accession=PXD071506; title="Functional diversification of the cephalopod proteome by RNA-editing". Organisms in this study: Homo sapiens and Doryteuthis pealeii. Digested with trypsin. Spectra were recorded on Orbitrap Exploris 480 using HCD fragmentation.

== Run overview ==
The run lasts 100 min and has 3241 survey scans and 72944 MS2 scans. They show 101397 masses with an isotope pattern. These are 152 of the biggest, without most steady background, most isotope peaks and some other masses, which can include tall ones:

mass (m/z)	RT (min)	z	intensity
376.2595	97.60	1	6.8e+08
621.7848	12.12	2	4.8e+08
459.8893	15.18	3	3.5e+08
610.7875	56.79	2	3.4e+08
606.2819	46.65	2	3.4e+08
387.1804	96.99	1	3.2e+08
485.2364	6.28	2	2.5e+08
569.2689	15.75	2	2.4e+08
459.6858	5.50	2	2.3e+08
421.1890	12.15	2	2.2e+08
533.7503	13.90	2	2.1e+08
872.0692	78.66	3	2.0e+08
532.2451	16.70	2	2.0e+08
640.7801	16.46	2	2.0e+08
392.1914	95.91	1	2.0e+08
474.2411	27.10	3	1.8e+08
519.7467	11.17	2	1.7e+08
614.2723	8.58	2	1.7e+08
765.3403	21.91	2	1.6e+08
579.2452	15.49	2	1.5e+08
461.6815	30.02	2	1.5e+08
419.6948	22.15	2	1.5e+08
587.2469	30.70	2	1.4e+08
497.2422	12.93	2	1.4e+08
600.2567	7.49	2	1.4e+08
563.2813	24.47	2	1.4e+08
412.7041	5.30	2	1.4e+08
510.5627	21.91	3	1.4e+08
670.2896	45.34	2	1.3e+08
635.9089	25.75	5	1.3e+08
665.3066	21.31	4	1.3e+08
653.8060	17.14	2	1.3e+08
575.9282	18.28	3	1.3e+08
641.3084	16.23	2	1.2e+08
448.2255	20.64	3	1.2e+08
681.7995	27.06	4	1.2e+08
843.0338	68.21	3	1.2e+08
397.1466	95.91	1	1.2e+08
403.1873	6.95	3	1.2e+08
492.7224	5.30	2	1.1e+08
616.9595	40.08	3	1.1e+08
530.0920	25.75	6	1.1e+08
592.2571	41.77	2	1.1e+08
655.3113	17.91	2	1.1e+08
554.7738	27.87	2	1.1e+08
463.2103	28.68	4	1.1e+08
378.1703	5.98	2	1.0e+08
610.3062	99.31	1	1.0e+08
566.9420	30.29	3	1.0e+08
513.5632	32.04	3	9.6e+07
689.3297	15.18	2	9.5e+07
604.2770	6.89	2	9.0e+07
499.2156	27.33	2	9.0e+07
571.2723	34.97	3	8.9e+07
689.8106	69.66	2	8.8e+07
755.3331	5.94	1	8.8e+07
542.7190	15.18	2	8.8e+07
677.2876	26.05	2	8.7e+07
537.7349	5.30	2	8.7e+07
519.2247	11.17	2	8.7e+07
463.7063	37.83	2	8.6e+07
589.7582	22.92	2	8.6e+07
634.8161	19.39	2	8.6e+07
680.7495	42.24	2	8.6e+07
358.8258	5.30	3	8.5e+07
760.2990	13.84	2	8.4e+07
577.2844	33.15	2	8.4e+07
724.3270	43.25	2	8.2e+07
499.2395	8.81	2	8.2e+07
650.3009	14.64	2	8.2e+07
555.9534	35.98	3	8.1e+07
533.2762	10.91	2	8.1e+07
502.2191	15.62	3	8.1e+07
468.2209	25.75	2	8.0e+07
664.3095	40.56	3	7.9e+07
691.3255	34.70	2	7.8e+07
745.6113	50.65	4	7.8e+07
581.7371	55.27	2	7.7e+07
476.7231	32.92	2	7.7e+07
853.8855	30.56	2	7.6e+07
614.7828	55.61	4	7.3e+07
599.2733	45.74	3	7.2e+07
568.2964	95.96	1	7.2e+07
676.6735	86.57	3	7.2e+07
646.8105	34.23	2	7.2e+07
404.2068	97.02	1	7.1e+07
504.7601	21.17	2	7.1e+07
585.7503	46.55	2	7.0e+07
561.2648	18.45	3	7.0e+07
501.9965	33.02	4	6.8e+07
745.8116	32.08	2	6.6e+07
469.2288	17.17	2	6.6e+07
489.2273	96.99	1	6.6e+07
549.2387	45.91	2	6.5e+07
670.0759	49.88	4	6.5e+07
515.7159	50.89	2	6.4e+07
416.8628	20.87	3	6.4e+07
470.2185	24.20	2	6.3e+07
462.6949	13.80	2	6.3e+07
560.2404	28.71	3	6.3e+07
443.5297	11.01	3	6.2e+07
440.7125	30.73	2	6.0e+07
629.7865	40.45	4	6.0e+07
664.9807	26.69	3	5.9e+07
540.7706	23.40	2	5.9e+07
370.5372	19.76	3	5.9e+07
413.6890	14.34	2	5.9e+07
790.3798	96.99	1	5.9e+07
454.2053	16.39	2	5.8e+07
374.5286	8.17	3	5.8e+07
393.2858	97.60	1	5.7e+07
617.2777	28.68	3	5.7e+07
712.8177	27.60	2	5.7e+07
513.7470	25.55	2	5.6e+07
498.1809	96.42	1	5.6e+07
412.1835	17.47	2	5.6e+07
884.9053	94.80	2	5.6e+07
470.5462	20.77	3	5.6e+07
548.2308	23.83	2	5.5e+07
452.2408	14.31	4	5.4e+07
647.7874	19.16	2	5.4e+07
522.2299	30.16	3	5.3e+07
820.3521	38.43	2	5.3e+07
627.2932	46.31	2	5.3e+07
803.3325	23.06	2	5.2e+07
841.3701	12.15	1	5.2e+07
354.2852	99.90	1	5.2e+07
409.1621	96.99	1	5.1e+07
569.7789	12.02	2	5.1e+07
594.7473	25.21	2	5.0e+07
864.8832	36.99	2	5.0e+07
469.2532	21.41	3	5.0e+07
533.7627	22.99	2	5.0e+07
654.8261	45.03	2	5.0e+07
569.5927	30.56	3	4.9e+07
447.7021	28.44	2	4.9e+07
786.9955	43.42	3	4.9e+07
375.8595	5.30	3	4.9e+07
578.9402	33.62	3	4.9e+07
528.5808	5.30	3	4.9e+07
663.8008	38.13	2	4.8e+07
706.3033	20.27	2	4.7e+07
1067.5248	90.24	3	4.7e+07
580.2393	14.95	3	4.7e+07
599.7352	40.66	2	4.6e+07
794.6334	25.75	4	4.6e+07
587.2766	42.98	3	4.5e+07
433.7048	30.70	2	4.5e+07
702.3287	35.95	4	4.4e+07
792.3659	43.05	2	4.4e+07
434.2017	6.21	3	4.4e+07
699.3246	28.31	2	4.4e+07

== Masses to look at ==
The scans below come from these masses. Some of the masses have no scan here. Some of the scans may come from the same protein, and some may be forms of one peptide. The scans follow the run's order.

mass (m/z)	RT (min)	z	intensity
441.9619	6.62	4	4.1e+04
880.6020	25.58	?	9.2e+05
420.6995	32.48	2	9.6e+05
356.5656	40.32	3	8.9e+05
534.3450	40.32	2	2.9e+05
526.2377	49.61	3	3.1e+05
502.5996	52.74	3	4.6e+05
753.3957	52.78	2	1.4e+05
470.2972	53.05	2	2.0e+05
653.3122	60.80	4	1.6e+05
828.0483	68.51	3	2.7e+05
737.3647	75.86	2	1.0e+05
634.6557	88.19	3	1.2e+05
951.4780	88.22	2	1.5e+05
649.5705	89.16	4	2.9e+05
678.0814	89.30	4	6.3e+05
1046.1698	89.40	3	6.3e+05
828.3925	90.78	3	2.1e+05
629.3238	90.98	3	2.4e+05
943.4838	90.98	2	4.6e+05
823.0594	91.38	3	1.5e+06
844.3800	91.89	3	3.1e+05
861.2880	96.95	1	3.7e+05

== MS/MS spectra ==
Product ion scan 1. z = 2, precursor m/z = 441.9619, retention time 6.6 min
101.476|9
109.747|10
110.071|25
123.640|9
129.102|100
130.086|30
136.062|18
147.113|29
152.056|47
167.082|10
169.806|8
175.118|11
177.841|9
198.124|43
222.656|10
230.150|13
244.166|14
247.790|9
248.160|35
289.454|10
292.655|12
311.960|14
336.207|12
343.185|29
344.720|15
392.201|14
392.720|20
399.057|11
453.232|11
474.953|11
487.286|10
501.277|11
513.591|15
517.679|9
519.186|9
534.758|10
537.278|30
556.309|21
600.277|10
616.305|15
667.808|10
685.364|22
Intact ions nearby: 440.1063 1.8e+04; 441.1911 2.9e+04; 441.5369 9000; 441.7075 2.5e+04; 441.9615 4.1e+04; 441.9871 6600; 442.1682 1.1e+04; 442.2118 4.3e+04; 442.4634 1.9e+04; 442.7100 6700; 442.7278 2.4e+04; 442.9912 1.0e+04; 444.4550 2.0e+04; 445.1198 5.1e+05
Best candidate: none found

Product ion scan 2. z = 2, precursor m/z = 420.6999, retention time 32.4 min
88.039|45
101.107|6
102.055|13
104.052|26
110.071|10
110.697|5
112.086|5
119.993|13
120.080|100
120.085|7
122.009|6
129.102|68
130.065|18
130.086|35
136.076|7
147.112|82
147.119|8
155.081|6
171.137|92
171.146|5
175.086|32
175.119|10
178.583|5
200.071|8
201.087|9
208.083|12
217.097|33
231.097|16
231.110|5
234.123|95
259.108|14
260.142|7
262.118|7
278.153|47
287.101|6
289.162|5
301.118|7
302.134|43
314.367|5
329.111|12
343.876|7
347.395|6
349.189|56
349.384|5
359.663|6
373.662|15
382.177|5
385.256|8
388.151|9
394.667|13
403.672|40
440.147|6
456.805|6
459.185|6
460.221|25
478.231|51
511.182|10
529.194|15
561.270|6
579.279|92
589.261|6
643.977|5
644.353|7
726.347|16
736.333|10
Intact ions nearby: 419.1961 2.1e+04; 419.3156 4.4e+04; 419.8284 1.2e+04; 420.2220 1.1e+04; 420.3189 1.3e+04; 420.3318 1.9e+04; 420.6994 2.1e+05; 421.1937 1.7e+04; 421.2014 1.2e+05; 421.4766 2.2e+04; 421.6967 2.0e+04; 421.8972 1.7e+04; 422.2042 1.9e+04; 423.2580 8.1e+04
Best candidate: NFTEAMK 95%
Labelled peaks:
147.112 → y1
278.153 → y2
349.189 → y3
478.231 → y4
579.279 → y5
726.347 → y6
262.118 → b2
129.102 → y1-H2O
130.086 → y1-NH3
260.142 → y2-H2O
460.221 → y4-H2O
561.270 → y5-H2O
234.123 → a2
201.087 → internal EA
231.097 → internal TE
302.134 → internal TEA
101.107 → imm. K
102.055 → imm. E
104.052 → imm. M
120.080 → imm. F

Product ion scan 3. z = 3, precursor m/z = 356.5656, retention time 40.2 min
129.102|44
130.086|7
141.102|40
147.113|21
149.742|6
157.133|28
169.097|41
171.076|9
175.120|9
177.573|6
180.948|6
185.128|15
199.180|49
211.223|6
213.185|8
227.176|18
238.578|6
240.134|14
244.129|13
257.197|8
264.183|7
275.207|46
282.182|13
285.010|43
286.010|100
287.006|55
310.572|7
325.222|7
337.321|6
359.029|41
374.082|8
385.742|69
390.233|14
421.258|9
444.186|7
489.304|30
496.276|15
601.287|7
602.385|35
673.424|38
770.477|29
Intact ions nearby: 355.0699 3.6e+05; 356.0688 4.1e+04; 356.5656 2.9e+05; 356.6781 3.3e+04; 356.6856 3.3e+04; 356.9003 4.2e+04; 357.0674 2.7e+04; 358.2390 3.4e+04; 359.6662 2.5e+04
Best candidate: IIAPALVDKK 99%
Labelled peaks:
147.113 → y1
275.207 → y2
390.233 → y3
489.304 → y4
602.385 → y5
673.424 → y6
770.477 → y7
385.742 → y7(2+)
421.258 → y8(2+)
227.176 → b2
129.102 → y1-H2O
130.086 → y1-NH3
257.197 → y2-H2O
199.180 → a2
240.134 → internal APA
282.182 → internal IAP
496.276 → internal PALVD

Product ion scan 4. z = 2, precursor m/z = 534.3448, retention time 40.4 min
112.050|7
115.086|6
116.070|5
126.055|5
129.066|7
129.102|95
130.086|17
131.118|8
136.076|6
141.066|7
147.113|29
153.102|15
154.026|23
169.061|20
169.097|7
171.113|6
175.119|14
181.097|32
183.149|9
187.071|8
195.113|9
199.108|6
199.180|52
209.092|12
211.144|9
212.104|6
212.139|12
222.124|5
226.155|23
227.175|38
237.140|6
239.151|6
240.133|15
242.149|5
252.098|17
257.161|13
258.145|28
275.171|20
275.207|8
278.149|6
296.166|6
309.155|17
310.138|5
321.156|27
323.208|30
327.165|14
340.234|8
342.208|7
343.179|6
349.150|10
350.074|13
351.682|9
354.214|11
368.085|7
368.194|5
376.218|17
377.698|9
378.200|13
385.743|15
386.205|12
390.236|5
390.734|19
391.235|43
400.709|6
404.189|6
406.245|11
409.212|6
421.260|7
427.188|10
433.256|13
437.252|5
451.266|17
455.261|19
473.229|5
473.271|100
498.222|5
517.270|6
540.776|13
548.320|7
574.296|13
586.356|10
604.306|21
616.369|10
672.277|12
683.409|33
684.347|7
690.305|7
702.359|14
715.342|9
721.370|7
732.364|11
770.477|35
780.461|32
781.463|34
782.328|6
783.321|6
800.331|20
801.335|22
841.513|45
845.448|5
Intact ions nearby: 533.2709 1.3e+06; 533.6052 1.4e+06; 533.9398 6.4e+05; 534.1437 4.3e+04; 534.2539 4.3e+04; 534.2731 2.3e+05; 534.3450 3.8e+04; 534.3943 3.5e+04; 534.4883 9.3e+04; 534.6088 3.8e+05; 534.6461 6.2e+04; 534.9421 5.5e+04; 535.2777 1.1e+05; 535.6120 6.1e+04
Same neutral mass as scan 3, in a different charge state and at about the same time. The peaks in common include scan 3's b2, y1, y2, y3, y7, y7(2+) and y8(2+).
Best candidate: IIAPALVDKK 98%
Labelled peaks:
147.113 → y1
275.207 → y2
390.236 → y3
770.477 → y7
385.743 → y7(2+)
841.513 → y8
421.260 → y8(2+)
227.175 → b2
129.102 → y1-H2O
130.086 → y1-NH3
199.180 → a2

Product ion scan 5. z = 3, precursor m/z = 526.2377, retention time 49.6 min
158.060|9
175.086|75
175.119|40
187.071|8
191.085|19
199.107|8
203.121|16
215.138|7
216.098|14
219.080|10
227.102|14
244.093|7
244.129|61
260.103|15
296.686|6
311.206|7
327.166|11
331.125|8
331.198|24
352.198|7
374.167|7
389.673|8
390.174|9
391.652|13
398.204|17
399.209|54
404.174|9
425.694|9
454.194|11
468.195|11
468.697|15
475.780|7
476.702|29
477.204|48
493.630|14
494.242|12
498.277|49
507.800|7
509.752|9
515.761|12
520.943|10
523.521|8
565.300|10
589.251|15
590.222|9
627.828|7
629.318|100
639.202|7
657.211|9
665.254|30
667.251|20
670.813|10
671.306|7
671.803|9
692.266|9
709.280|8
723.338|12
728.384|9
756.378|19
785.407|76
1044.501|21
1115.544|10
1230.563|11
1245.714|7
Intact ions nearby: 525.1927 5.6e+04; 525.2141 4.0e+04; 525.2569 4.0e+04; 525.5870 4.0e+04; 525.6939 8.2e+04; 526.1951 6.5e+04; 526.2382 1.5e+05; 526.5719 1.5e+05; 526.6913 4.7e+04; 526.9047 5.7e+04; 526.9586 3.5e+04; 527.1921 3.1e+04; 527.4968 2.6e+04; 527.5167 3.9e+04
Best candidate: MSQDAGW[Oxidation]GVMVSHR 95%
Labelled peaks:
175.119 → y1
399.209 → y3
498.277 → y4
629.318 → y5
728.384 → y6
785.407 → y7
494.242 → y8(2+)
1044.501 → y9
1115.544 → y10
1230.563 → y11
723.338 → y13(2+)
219.080 → b2
590.222 → b6
670.813 → y12-H2O(2+)
671.306 → y12-NH3(2+)
191.085 → a2
244.093 → internal DAG
331.125 → internal SQD
671.803 → y12-NH3(2+) M+1

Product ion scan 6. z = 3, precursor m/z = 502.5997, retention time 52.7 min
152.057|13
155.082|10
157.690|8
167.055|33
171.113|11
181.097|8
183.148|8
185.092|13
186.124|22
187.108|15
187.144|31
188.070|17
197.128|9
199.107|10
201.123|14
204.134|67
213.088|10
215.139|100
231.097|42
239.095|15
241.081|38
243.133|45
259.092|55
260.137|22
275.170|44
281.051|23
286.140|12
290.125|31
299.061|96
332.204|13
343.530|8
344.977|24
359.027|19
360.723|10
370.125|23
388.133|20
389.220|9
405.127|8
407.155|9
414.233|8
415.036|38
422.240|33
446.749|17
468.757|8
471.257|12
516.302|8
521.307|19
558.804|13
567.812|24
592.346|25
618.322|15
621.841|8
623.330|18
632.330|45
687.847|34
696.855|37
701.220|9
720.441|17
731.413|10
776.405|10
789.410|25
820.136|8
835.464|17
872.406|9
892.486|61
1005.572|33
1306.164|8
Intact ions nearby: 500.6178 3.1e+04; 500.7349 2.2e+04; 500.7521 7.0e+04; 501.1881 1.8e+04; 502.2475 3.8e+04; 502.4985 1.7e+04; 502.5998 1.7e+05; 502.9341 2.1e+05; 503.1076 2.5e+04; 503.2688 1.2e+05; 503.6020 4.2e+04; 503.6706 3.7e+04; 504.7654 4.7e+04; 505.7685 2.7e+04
Best candidate: IEEELGDKAVFAGK 99%
Labelled peaks:
204.134 → y2
275.170 → y3
422.240 → y4
521.307 → y5
592.346 → y6
720.441 → y7
360.723 → y7(2+)
835.464 → y8
892.486 → y9
446.749 → y9(2+)
1005.572 → y10
567.812 → y11(2+)
632.330 → y12(2+)
696.855 → y13(2+)
243.133 → b2
186.124 → y2-H2O
187.108 → y2-NH3
558.804 → y11-H2O(2+)
623.330 → y12-H2O(2+)
687.847 → y13-H2O(2+)
215.139 → a2
171.113 → internal LG
231.097 → internal EE-CO
241.081 → internal EE-H2O
259.092 → internal EE
286.140 → internal LGD
370.125 → internal EEE-H2O
388.133 → internal EEE
389.220 → internal AVFA
414.233 → internal LGDK

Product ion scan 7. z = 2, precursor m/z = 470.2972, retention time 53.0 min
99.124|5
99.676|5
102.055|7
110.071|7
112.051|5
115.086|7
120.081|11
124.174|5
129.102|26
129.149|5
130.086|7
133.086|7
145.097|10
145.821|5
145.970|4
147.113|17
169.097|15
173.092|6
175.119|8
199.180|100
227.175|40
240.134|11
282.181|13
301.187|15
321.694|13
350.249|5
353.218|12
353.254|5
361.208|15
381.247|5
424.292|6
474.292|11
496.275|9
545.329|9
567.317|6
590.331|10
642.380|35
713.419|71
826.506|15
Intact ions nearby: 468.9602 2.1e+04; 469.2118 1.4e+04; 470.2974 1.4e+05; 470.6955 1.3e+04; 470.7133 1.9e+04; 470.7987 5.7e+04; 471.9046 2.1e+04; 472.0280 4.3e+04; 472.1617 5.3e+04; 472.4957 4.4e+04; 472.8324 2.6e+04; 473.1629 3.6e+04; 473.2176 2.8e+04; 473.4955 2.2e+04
Compared with scan 3, this peptide measures about 128.10 Da lighter. The peaks in common include that scan's b2 and y1. Moved by the same mass, divided by the ion's charge: that scan's y4 to 361.208 (y3 here), y5 to 474.292 (y4 here), y6 to 545.329 (y5 here), y7 to 642.380 (y6 here), y7(2+) to 321.694 (y6(2+) here).
Best candidate: IIAPALVDK 99%
Labelled peaks:
147.113 → y1
361.208 → y3
474.292 → y4
545.329 → y5
642.380 → y6
321.694 → y6(2+)
713.419 → y7
826.506 → y8
227.175 → b2
129.102 → y1-H2O
130.086 → y1-NH3
199.180 → a2
169.097 → internal AP
240.134 → internal APA
282.181 → internal IAP
353.218 → internal IAPA
381.247 → internal PALV
496.275 → internal PALVD

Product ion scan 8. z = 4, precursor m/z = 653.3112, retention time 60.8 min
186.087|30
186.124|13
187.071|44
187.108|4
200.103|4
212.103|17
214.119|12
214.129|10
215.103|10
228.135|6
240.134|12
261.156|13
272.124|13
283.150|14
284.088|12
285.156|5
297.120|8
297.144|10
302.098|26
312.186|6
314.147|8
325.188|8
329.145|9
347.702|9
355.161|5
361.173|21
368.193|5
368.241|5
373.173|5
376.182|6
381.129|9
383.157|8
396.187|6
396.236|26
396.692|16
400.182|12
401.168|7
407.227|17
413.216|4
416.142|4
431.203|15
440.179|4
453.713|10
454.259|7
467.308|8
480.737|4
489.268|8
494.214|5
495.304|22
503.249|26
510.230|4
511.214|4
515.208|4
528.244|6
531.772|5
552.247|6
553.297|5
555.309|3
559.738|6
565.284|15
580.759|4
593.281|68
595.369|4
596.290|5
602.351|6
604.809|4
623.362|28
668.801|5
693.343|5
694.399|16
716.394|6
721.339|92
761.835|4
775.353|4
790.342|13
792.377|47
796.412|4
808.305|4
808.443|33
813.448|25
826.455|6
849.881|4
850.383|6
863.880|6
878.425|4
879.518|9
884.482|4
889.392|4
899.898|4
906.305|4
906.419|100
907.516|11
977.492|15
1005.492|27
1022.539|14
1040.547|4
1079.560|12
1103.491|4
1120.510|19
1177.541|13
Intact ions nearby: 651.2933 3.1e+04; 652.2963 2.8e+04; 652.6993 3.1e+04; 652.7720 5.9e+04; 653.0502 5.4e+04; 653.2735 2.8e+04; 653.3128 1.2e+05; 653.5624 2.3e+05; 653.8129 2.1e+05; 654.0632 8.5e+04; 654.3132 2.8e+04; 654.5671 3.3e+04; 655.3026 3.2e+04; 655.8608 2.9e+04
Best candidate: KKYGQDAC[Carbamidomethyl]NVGDEGGFAPNILDNK 90%
Labelled peaks:
261.156 → y2
376.182 → y3
489.268 → y4
602.351 → y5
716.394 → y6
813.448 → y7
407.227 → y7(2+)
884.482 → y8
668.801 → b12(2+)
761.835 → b14(2+)
790.342 → b15(2+)
863.880 → b16(2+)
796.412 → y7-NH3

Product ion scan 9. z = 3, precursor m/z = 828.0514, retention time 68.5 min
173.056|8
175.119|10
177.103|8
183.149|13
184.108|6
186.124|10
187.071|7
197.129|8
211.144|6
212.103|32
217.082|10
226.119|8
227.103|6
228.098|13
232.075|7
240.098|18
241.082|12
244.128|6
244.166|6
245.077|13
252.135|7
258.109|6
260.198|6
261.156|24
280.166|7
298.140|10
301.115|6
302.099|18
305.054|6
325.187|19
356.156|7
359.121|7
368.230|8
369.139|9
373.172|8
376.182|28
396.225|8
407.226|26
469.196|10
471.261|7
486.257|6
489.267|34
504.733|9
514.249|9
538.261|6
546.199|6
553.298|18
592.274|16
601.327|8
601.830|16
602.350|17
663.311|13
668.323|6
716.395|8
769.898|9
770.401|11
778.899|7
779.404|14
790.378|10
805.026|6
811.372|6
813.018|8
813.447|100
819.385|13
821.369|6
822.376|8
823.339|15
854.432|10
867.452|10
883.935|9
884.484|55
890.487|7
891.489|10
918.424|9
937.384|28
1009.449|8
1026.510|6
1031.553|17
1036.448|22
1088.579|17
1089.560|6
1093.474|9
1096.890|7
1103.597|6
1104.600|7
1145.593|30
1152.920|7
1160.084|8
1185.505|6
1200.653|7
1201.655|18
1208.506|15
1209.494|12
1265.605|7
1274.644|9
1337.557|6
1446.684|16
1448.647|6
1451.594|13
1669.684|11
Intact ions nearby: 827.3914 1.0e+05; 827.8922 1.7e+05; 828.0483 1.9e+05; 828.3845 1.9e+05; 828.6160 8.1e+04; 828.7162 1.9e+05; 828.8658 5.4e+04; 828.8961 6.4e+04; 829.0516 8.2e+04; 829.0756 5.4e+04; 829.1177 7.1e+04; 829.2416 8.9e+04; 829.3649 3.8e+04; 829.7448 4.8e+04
Against scan 8, the neutral mass is about 128.08 Da lighter. Shared peaks include scan 8's y2, y3, y4, y5, y6, y7, y7(2+) and y8.
Best candidate: KYGQDAC[Carbamidomethyl]NVGDEGGFAPNILDNK 99%
Labelled peaks:
261.156 → y2
376.182 → y3
489.267 → y4
602.350 → y5
716.395 → y6
813.447 → y7
407.226 → y7(2+)
884.484 → y8
1031.553 → y9
1088.579 → y10
1145.593 → y11
1274.644 → y12
1446.684 → y14
592.274 → b5
663.311 → b6
823.339 → b7
937.384 → b8
469.196 → b8(2+)
1036.448 → b9
1093.474 → b10
1208.506 → b11
1337.557 → b12
1451.594 → b14
1669.684 → b16
244.128 → y2-NH3
471.261 → y4-H2O
867.452 → y8-NH3
822.376 → parent-NH3(3+)
173.056 → internal GD
184.108 → internal PN-CO
187.071 → internal DA
212.103 → internal PN
217.082 → internal DE-CO
232.075 → internal AC[Carbamidomethyl]
245.077 → internal DE
301.115 → internal GQD
302.099 → internal GDE
325.187 → internal PNI
359.121 → internal GDEG
396.225 → internal APNI
553.298 → internal PNILD

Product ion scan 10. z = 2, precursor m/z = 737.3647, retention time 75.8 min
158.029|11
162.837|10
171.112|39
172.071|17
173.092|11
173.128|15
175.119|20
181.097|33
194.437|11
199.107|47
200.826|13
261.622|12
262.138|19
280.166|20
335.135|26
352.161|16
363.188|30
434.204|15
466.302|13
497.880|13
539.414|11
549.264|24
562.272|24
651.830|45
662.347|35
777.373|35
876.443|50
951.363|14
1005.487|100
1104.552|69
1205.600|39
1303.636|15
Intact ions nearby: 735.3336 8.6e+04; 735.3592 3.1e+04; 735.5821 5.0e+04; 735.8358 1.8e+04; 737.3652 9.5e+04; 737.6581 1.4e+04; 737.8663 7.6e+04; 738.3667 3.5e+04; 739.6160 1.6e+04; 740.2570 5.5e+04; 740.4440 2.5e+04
Best candidate: GNPTVEVDLWTDK 99%
Labelled peaks:
262.138 → y2
363.188 → y3
549.264 → y4
662.347 → y5
777.373 → y6
876.443 → y7
1005.487 → y8
1104.552 → y9
1205.600 → y10
651.830 → y11(2+)
172.071 → b2
352.161 → b4-H2O
171.112 → internal PT-CO
181.097 → internal PT-H2O
199.107 → internal PT

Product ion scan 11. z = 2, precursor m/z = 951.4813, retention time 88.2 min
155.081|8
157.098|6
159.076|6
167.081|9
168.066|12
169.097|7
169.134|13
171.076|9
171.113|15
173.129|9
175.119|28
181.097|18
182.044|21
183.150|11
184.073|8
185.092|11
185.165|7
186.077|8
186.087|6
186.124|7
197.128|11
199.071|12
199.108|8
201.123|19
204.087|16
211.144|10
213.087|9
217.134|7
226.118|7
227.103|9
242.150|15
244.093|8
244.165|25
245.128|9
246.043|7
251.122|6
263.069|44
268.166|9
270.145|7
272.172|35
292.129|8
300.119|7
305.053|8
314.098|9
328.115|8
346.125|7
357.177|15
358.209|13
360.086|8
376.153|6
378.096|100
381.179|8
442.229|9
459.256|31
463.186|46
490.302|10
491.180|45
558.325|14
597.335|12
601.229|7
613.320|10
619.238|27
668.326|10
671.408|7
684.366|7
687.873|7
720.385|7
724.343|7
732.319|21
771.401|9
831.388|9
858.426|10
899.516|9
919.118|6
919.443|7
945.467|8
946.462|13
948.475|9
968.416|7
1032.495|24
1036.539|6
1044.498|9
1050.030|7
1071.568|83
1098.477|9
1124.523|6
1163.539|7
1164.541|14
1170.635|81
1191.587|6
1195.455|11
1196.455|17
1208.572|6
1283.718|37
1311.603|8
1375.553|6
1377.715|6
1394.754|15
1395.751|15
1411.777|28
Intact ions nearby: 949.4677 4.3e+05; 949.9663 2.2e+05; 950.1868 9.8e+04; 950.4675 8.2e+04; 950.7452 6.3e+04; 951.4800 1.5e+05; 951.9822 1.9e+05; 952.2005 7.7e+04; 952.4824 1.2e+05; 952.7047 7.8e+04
Best candidate: DM[Oxidation]DIQIVGDDLLVTNPK 99%
Labelled peaks:
244.165 → y2
358.209 → y3
459.256 → y4
558.325 → y5
671.408 → y6
899.516 → y8
1071.568 → y10
1170.635 → y11
1283.718 → y12
1411.777 → y13
263.069 → b2
378.096 → b3
491.180 → b4
619.238 → b5
732.319 → b6
831.388 → b7
442.229 → y4-NH3
1394.754 → y13-NH3
199.071 → b2-CH4SO
314.098 → b3-CH4SO
360.086 → b3-H2O
601.229 → b5-H2O
668.326 → b6-CH4SO
463.186 → a4
157.098 → internal VG
173.129 → internal VT-CO
201.123 → internal VT
242.150 → internal IQ
357.177 → internal DIQ
376.153 → internal M[Oxidation]DI
1395.751 → y13-NH3 M+1

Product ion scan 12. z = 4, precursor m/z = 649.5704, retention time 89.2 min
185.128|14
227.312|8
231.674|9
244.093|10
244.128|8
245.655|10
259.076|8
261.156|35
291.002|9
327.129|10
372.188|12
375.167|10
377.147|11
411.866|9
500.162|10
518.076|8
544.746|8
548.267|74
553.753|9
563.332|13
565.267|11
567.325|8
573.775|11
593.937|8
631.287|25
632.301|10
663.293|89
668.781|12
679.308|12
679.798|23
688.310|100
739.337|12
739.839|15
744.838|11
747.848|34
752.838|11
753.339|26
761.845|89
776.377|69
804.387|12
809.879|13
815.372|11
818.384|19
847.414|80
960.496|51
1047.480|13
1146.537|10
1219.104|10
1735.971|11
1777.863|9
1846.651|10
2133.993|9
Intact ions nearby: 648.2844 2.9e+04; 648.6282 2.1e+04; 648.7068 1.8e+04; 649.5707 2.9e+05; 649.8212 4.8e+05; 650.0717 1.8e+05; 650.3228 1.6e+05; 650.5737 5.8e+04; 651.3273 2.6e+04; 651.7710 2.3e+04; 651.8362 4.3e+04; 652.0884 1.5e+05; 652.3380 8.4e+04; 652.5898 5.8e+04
Best candidate: KMDEKDQTAVDNFLLALDGTENK 99%
Labelled peaks:
261.156 → y2
548.267 → y5
663.293 → y6
776.377 → y7
847.414 → y8
960.496 → y9
375.167 → b3
632.301 → b5
1047.480 → b9
1146.537 → b10
573.775 → b10(2+)
631.287 → b11(2+)
688.310 → b12(2+)
761.845 → b13(2+)
818.384 → b14(2+)
244.128 → y2-NH3
372.188 → y3-H2O
244.093 → b4-NH3(2+)
565.267 → b10-NH3(2+)
679.308 → b12-H2O(2+)
679.798 → b12-NH3(2+)
752.838 → b13-H2O(2+)
753.339 → b13-NH3(2+)
809.879 → b14-NH3(2+)
185.128 → internal LA
377.147 → internal DNF

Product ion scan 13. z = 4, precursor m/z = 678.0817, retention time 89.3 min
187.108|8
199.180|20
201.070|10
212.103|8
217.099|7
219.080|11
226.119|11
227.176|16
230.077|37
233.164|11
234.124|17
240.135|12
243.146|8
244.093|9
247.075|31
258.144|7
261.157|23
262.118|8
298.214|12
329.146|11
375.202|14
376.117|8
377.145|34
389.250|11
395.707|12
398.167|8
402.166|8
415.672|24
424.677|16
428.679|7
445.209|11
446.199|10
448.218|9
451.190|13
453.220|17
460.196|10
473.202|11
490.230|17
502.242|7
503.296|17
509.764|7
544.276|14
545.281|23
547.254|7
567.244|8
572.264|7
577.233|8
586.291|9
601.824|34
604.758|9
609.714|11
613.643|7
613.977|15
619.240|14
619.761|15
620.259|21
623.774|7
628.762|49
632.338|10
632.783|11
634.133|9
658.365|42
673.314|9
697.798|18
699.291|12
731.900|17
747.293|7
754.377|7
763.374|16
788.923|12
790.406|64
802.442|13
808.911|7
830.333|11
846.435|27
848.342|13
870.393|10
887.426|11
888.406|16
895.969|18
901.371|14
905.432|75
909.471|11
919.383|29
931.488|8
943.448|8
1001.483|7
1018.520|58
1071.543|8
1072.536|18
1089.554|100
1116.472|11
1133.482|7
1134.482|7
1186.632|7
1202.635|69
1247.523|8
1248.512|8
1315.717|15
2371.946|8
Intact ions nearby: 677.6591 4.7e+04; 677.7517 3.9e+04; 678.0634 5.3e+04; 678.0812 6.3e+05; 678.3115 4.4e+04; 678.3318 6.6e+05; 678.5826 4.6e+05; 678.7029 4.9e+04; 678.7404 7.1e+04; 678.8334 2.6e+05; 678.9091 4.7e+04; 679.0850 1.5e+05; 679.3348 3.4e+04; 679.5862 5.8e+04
Best candidate: MDEKDQTAVDNFLLALDGTENKNK 99%
Labelled peaks:
261.157 → y2
389.250 → y3
503.296 → y4
632.338 → y5
790.406 → y7
395.707 → y7(2+)
905.432 → y8
453.220 → y8(2+)
1018.520 → y9
509.764 → y9(2+)
1089.554 → y10
545.281 → y10(2+)
1202.635 → y11
601.824 → y11(2+)
1315.717 → y12
658.365 → y12(2+)
731.900 → y13(2+)
788.923 → y14(2+)
846.435 → y15(2+)
895.969 → y16(2+)
931.488 → y17(2+)
247.075 → b2
376.117 → b3
619.240 → b5
747.293 → b6
848.342 → b7
424.677 → b7(2+)
919.383 → b8
460.196 → b8(2+)
1133.482 → b10
567.244 → b10(2+)
1247.523 → b11
697.798 → b12(2+)
243.146 → y2-H2O
887.426 → y8-H2O
888.406 → y8-NH3
1001.483 → y9-NH3
1071.543 → y10-H2O
1072.536 → y10-NH3
830.333 → b7-H2O
415.672 → b7-H2O(2+)
901.371 → b8-H2O
451.190 → b8-H2O(2+)
219.080 → a2
199.180 → internal LL-CO
227.176 → internal LL
230.077 → internal DN
234.124 → internal NF-CO
240.135 → internal EK-H2O
244.093 → internal DQ
258.144 → internal EK
262.118 → internal NF
298.214 → internal LLA
329.146 → internal VDN
375.202 → internal NFL
377.145 → internal DNF
490.230 → internal DNFL
1134.482 → b10 M+1

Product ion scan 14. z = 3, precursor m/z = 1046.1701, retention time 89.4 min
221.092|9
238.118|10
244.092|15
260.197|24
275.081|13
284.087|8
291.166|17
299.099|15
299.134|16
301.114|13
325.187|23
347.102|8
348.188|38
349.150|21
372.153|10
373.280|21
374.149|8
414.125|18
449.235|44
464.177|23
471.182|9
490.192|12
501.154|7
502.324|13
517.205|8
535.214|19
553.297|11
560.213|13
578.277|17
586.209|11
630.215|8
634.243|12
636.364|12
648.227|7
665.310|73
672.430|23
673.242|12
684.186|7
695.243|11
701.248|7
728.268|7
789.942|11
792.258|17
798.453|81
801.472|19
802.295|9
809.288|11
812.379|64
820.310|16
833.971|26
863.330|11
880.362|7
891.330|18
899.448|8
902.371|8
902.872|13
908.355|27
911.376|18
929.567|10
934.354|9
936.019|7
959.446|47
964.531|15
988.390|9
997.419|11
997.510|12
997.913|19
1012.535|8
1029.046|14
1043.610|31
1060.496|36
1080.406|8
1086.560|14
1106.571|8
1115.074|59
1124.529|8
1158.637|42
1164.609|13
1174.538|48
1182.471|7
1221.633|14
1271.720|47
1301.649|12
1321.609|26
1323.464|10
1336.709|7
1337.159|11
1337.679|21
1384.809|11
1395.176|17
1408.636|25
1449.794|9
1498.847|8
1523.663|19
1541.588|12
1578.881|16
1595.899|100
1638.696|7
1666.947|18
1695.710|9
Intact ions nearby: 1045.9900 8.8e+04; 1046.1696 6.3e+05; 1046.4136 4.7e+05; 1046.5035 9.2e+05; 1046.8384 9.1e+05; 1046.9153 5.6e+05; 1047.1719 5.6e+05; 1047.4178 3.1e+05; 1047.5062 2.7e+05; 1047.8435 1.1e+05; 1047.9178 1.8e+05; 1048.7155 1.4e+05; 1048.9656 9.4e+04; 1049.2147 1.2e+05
Best candidate: YGQDAC[Carbamidomethyl]NVGDEGGFAPNILDNKEGLELLK 99%
Labelled peaks:
260.197 → y2
373.280 → y3
502.324 → y4
672.430 → y6
801.472 → y7
929.567 → y8
1043.610 → y9
1158.637 → y10
1271.720 → y11
636.364 → y11(2+)
1384.809 → y12
1498.847 → y13
1595.899 → y14
798.453 → y14(2+)
1666.947 → y15
833.971 → y15(2+)
936.019 → y17(2+)
964.531 → y18(2+)
1029.046 → y19(2+)
1086.560 → y20(2+)
1115.074 → y21(2+)
1164.609 → y22(2+)
1221.633 → y23(2+)
1301.649 → y24(2+)
1337.159 → y25(2+)
221.092 → b2
349.150 → b3
464.177 → b4
535.214 → b5
695.243 → b6
809.288 → b7
908.355 → b8
1080.406 → b10
1541.588 → b15
1578.881 → y14-NH3
789.942 → y14-NH3(2+)
517.205 → b5-H2O
792.258 → b7-NH3
891.330 → b8-NH3
880.362 → a8
244.092 → internal QD
275.081 → internal C[Carbamidomethyl]N
301.114 → internal GQD
325.187 → internal PNI
347.102 → internal DAC[Carbamidomethyl]
372.153 → internal GQDA
374.149 → internal C[Carbamidomethyl]NV
553.297 → internal PNILD

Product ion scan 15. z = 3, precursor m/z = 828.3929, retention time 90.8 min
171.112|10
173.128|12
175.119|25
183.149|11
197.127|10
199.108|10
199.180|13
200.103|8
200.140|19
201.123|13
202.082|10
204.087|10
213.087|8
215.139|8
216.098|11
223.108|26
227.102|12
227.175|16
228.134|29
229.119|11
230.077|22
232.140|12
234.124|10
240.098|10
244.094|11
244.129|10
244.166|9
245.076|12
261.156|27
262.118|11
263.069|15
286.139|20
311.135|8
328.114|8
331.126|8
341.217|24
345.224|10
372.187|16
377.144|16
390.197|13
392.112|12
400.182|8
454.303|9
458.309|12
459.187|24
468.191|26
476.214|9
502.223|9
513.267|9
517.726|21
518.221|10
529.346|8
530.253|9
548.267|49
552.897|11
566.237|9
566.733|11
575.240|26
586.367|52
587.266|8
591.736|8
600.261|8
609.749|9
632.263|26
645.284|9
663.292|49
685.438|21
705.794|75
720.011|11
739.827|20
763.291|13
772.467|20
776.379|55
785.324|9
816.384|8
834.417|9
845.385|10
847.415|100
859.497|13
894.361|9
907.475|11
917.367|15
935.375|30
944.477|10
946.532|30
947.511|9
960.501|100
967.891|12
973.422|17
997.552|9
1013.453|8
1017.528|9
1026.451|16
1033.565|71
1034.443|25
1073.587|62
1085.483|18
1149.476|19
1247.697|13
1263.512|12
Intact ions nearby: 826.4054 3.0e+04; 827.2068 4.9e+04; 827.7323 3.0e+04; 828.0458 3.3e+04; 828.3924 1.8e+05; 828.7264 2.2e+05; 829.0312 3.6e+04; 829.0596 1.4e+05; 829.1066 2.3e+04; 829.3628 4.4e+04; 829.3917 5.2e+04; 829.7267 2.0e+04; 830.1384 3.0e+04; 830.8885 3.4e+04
Against scan 12, the neutral mass is about 112.10 Da lighter. Recurring here: scan 12's y2, y5, y6, y7, y8 and y9. Moved by the same mass, divided by the ion's charge: that scan's b3 to 263.069 (b2 here), b9 to 935.375 (b8 here), b10 to 1034.443 (b9 here), b10(2+) to 517.726 (b9(2+) here), b11(2+) to 575.240 (b10(2+) here).
Best candidate: M[Oxidation]DEKDQTAVDNFLLALDGTENK 99%
Labelled peaks:
261.156 → y2
390.197 → y3
548.267 → y5
663.292 → y6
776.379 → y7
847.415 → y8
960.501 → y9
1073.587 → y10
263.069 → b2
392.112 → b3
763.291 → b6
935.375 → b8
468.191 → b8(2+)
1034.443 → b9
517.726 → b9(2+)
1149.476 → b10
575.240 → b10(2+)
1263.512 → b11
632.263 → b11(2+)
705.794 → b12(2+)
244.129 → y2-NH3
372.187 → y3-H2O
530.253 → y5-H2O
645.284 → y6-H2O
328.114 → b3-CH4SO
917.367 → b8-H2O
459.187 → b8-H2O(2+)
566.237 → b10-H2O(2+)
566.733 → b10-NH3(2+)
845.385 → b15-H2O(2+)
171.112 → internal AV
199.180 → internal LL-CO
201.123 → internal LD-CO
202.082 → internal DN-CO
216.098 → internal DQ-CO
227.175 → internal LL
229.119 → internal LD
230.077 → internal DN
234.124 → internal NF-CO
244.094 → internal DQ
245.076 → internal DE
262.118 → internal NF
286.139 → internal AVD
377.144 → internal DNF
400.182 → internal AVDN
476.214 → internal VDNF

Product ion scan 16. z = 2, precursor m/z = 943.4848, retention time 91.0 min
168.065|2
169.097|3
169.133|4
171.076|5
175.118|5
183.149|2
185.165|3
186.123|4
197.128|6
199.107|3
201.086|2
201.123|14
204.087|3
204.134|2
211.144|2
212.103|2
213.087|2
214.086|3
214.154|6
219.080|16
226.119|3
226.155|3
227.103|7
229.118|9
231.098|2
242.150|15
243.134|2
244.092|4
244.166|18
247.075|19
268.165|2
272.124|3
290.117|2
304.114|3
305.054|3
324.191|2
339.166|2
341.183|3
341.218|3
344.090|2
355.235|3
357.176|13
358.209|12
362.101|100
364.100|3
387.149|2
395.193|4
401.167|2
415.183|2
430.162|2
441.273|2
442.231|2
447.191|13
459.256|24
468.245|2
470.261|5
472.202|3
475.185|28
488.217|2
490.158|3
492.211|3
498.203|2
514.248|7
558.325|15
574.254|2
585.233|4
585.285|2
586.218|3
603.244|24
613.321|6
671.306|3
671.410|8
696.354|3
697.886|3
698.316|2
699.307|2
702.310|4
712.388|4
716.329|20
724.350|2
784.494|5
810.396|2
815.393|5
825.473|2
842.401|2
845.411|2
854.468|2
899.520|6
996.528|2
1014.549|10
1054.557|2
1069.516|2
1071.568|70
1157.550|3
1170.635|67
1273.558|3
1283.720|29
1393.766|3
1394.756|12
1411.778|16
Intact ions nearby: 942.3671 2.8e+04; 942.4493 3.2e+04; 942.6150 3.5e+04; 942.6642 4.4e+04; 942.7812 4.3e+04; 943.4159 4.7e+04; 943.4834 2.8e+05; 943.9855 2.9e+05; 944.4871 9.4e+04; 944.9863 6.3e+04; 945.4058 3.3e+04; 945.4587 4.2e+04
Relative to scan 11, this peptide measures about 15.99 Da lighter. The peaks in common include scan 11's y4, y5, y6, y8, y10, y11, y12 and y13. Shifted by that mass: that scan's b2 to 247.075, b3 to 362.101, b4 to 475.185, b5 to 603.244, b6 to 716.329.
Best candidate: DMDIQIVGDDLLVTNPK 99%
Labelled peaks:
244.166 → y2
358.209 → y3
459.256 → y4
558.325 → y5
671.410 → y6
784.494 → y7
899.520 → y8
1014.549 → y9
1071.568 → y10
1170.635 → y11
1283.720 → y12
1411.778 → y13
247.075 → b2
362.101 → b3
475.185 → b4
603.244 → b5
716.329 → b6
815.393 → b7
226.155 → y2-H2O
341.183 → y3-NH3
442.231 → y4-NH3
996.528 → y9-H2O
1393.766 → y13-H2O
1394.756 → y13-NH3
697.886 → y13-NH3(2+)
344.090 → b3-H2O
585.233 → b5-H2O
586.218 → b5-NH3
698.316 → b6-H2O
699.307 → b6-NH3
219.080 → a2
447.191 → a4
201.123 → internal VT
212.103 → internal NP
214.154 → internal IQ-CO
229.118 → internal DI
242.150 → internal IQ
272.124 → internal VGD
341.218 → internal QIV
355.235 → internal IQI
357.176 → internal DIQ
387.149 → internal VGDD
401.167 → internal GDDL
441.273 → internal DLLV
470.261 → internal DIQI
488.217 → internal MDIQ

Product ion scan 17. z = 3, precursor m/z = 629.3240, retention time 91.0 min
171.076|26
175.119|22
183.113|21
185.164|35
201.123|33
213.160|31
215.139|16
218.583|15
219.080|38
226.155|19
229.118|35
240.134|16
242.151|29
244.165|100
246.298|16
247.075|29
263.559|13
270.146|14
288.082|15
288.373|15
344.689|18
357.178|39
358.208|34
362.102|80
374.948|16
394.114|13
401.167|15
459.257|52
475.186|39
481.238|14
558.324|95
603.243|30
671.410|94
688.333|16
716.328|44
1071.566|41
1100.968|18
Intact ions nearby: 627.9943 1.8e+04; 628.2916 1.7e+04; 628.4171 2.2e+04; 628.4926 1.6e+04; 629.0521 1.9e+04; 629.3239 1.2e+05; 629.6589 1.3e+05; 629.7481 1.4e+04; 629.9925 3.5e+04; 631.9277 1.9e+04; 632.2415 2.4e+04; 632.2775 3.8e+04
The same neutral mass as scan 16, in a different charge state and at about the same time. Shared peaks include that scan's b5, b6, y2, y3, y4, y5, y6 and y10.
Best candidate: DMDIQIVGDDLLVTNPK 99%
Labelled peaks:
244.165 → y2
358.208 → y3
459.257 → y4
558.324 → y5
671.410 → y6
1071.566 → y10
247.075 → b2
362.102 → b3
475.186 → b4
603.243 → b5
716.328 → b6
226.155 → y2-H2O
219.080 → a2
688.333 → a6
183.113 → internal VT-H2O
185.164 → internal IV-CO
201.123 → internal VT
213.160 → internal IV
229.118 → internal DI
242.151 → internal IQ
288.082 → internal GDD
357.178 → internal DIQ
401.167 → internal GDDL

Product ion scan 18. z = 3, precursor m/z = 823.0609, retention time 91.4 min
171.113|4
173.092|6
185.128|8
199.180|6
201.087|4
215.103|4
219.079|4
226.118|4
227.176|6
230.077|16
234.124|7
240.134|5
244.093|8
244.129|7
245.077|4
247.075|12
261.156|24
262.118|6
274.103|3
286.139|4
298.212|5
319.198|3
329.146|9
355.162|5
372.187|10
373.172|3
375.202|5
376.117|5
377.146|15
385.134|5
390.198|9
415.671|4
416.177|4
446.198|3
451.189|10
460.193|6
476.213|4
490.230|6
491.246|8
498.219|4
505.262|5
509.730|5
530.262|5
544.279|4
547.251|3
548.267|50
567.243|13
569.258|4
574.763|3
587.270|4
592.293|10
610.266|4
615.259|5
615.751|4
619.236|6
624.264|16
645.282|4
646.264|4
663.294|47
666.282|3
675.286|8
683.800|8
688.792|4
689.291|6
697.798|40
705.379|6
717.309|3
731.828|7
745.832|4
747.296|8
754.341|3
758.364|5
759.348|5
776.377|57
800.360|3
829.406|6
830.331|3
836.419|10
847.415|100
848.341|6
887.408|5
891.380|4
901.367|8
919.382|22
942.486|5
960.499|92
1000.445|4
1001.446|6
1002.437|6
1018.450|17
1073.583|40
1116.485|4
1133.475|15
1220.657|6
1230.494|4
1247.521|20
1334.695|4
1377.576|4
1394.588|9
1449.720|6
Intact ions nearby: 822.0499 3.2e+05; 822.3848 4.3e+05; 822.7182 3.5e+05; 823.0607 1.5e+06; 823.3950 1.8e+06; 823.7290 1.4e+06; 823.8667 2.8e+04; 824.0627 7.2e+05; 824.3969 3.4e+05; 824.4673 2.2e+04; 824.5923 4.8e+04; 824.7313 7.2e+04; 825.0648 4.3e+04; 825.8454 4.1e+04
Compared with scan 15, the neutral mass is about 16.00 Da lighter. The peaks in common include scan 15's y2, y3, y5, y6, y7, y8, y9 and y10. Shifted by that mass, divided by the ion's charge: scan 15's b2 to 247.075, b3 to 376.117, b6 to 747.296, b8 to 919.382, b8(2+) to 460.193.
Best candidate: MDEKDQTAVDNFLLALDGTENK 99%
Labelled peaks:
261.156 → y2
390.198 → y3
491.246 → y4
548.267 → y5
663.294 → y6
776.377 → y7
847.415 → y8
960.499 → y9
1073.583 → y10
1220.657 → y11
1334.695 → y12
1449.720 → y13
247.075 → b2
376.117 → b3
619.236 → b5
747.296 → b6
848.341 → b7
919.382 → b8
460.193 → b8(2+)
1018.450 → b9
509.730 → b9(2+)
1133.475 → b10
567.243 → b10(2+)
1247.521 → b11
624.264 → b11(2+)
1394.588 → b12
697.798 → b12(2+)
754.341 → b13(2+)
244.129 → y2-NH3
372.187 → y3-H2O
373.172 → y3-NH3
530.262 → y5-H2O
645.282 → y6-H2O
646.264 → y6-NH3
758.364 → y7-H2O
759.348 → y7-NH3
829.406 → y8-H2O
942.486 → y9-H2O
830.331 → b7-H2O
415.671 → b7-H2O(2+)
901.367 → b8-H2O
451.189 → b8-H2O(2+)
1000.445 → b9-H2O
1230.494 → b11-NH3
615.259 → b11-H2O(2+)
615.751 → b11-NH3(2+)
688.792 → b12-H2O(2+)
689.291 → b12-NH3(2+)
745.832 → b13-NH3(2+)
219.079 → a2
171.113 → internal AV
173.092 → internal TA
185.128 → internal LA
199.180 → internal LL-CO
215.103 → internal VD
227.176 → internal LL
230.077 → internal DN
234.124 → internal NF-CO
244.093 → internal DQ
245.077 → internal DE
262.118 → internal NF
274.103 → internal DGT
286.139 → internal AVD
298.212 → internal LLA
329.146 → internal VDN
375.202 → internal NFL
377.146 → internal DNF
416.177 → internal DQTA
476.213 → internal VDNF
490.230 → internal DNFL

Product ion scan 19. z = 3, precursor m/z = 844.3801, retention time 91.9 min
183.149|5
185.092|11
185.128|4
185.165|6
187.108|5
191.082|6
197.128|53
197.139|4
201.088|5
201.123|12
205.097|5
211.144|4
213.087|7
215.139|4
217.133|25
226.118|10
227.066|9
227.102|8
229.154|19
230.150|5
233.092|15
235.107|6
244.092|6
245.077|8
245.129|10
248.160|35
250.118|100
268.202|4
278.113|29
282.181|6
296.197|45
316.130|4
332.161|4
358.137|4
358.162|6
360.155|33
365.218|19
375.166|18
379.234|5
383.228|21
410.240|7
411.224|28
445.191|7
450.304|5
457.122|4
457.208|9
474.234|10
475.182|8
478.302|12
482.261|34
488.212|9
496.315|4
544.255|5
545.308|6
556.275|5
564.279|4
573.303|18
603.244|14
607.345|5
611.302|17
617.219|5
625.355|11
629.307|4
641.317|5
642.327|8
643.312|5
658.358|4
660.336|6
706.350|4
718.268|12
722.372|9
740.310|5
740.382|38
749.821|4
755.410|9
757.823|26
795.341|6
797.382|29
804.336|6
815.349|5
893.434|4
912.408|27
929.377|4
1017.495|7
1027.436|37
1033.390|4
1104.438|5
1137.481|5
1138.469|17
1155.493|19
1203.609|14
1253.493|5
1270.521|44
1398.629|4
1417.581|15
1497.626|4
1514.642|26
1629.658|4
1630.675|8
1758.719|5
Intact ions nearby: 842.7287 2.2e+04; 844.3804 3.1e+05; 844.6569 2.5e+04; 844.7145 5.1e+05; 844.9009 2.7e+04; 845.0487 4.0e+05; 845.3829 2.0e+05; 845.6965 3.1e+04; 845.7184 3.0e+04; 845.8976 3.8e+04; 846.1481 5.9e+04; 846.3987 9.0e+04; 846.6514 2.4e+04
Best candidate: NYPVVSIEDPFDQDDWEAYTK 99%
Labelled peaks:
248.160 → y2
411.224 → y3
482.261 → y4
611.302 → y5
797.382 → y6
912.408 → y7
1027.436 → y8
1155.493 → y9
1270.521 → y10
1417.581 → y11
1514.642 → y12
757.823 → y12(2+)
1629.658 → y13
1758.719 → y14
278.113 → b2
375.166 → b3
474.234 → b4
573.303 → b5
660.336 → b6
1017.495 → b9
230.150 → y2-H2O
1137.481 → y9-H2O
1138.469 → y9-NH3
1253.493 → y10-NH3
1497.626 → y12-NH3
358.137 → b3-NH3
457.208 → b4-NH3
556.275 → b5-NH3
642.327 → b6-H2O
643.312 → b6-NH3
755.410 → b7-H2O
250.118 → a2
545.308 → a5
185.092 → internal DP-CO
187.108 → internal VS
197.128 → internal PV
201.088 → internal EA
201.123 → internal SI
213.087 → internal DP
217.133 → internal PF-CO
227.066 → internal ED-H2O
235.107 → internal AY
244.092 → internal DQ
245.077 → internal ED
245.129 → internal PF
296.197 → internal PVV
316.130 → internal WE
358.162 → internal IED
360.155 → internal DPF
383.228 → internal PVVS
445.191 → internal SIED
475.182 → internal DPFD
488.212 → internal PFDQ
496.315 → internal PVVSI
603.244 → internal PFDQD
625.355 → internal PVVSIE
718.268 → internal PFDQDD

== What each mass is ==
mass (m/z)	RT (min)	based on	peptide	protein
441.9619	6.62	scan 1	unknown	-
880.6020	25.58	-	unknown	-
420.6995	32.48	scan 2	NFTEAMK	Enolase (O02654)
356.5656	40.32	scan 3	IIAPALVDKK	Enolase (O02654)
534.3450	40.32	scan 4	IIAPALVDKK	Enolase (O02654)
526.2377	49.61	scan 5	MSQDAGW[Oxidation]GVMVSHR	Enolase (O02654)
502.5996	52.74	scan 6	IEEELGDKAVFAGK	Enolase (O02654)
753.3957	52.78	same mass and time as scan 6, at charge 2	IEEELGDKAVFAGK	Enolase (O02654)
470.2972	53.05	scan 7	IIAPALVDK	Enolase (O02654)
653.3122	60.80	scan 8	KKYGQDAC[Carbamidomethyl]NVGDEGGFAPNILDNK	Enolase (O02654)
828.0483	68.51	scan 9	KYGQDAC[Carbamidomethyl]NVGDEGGFAPNILDNK	Enolase (O02654)
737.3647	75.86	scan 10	GNPTVEVDLWTDK	Enolase (O02654)
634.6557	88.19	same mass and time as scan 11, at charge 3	DM[Oxidation]DIQIVGDDLLVTNPK	Enolase (O02654)
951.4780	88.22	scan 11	DM[Oxidation]DIQIVGDDLLVTNPK	Enolase (O02654)
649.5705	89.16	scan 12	KMDEKDQTAVDNFLLALDGTENK	Enolase (O02654)
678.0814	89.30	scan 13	MDEKDQTAVDNFLLALDGTENKNK	Enolase (O02654)
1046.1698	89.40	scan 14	YGQDAC[Carbamidomethyl]NVGDEGGFAPNILDNKEGLELLK	Enolase (O02654)
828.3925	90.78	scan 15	M[Oxidation]DEKDQTAVDNFLLALDGTENK	Enolase (O02654)
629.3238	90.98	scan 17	DMDIQIVGDDLLVTNPK	Enolase (O02654)
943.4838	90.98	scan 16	DMDIQIVGDDLLVTNPK	Enolase (O02654)
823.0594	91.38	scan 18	MDEKDQTAVDNFLLALDGTENK	Enolase (O02654)
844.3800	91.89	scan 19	NYPVVSIEDPFDQDDWEAYTK	Enolase (O02654)
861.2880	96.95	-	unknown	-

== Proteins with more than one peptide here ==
- Scans 2, 3, 4, 5, 6, 7, 8, 9, 10, 11, 12, 13, 14, 15, 16, 17, 18 and 19: 14 peptides of Enolase (O02654, Doryteuthis pealeii). These scans cover residues 16-28, 72-105, 177-183, 198-228, 287-307, 311-327, 360-373 and 414-427 of its 434 residues.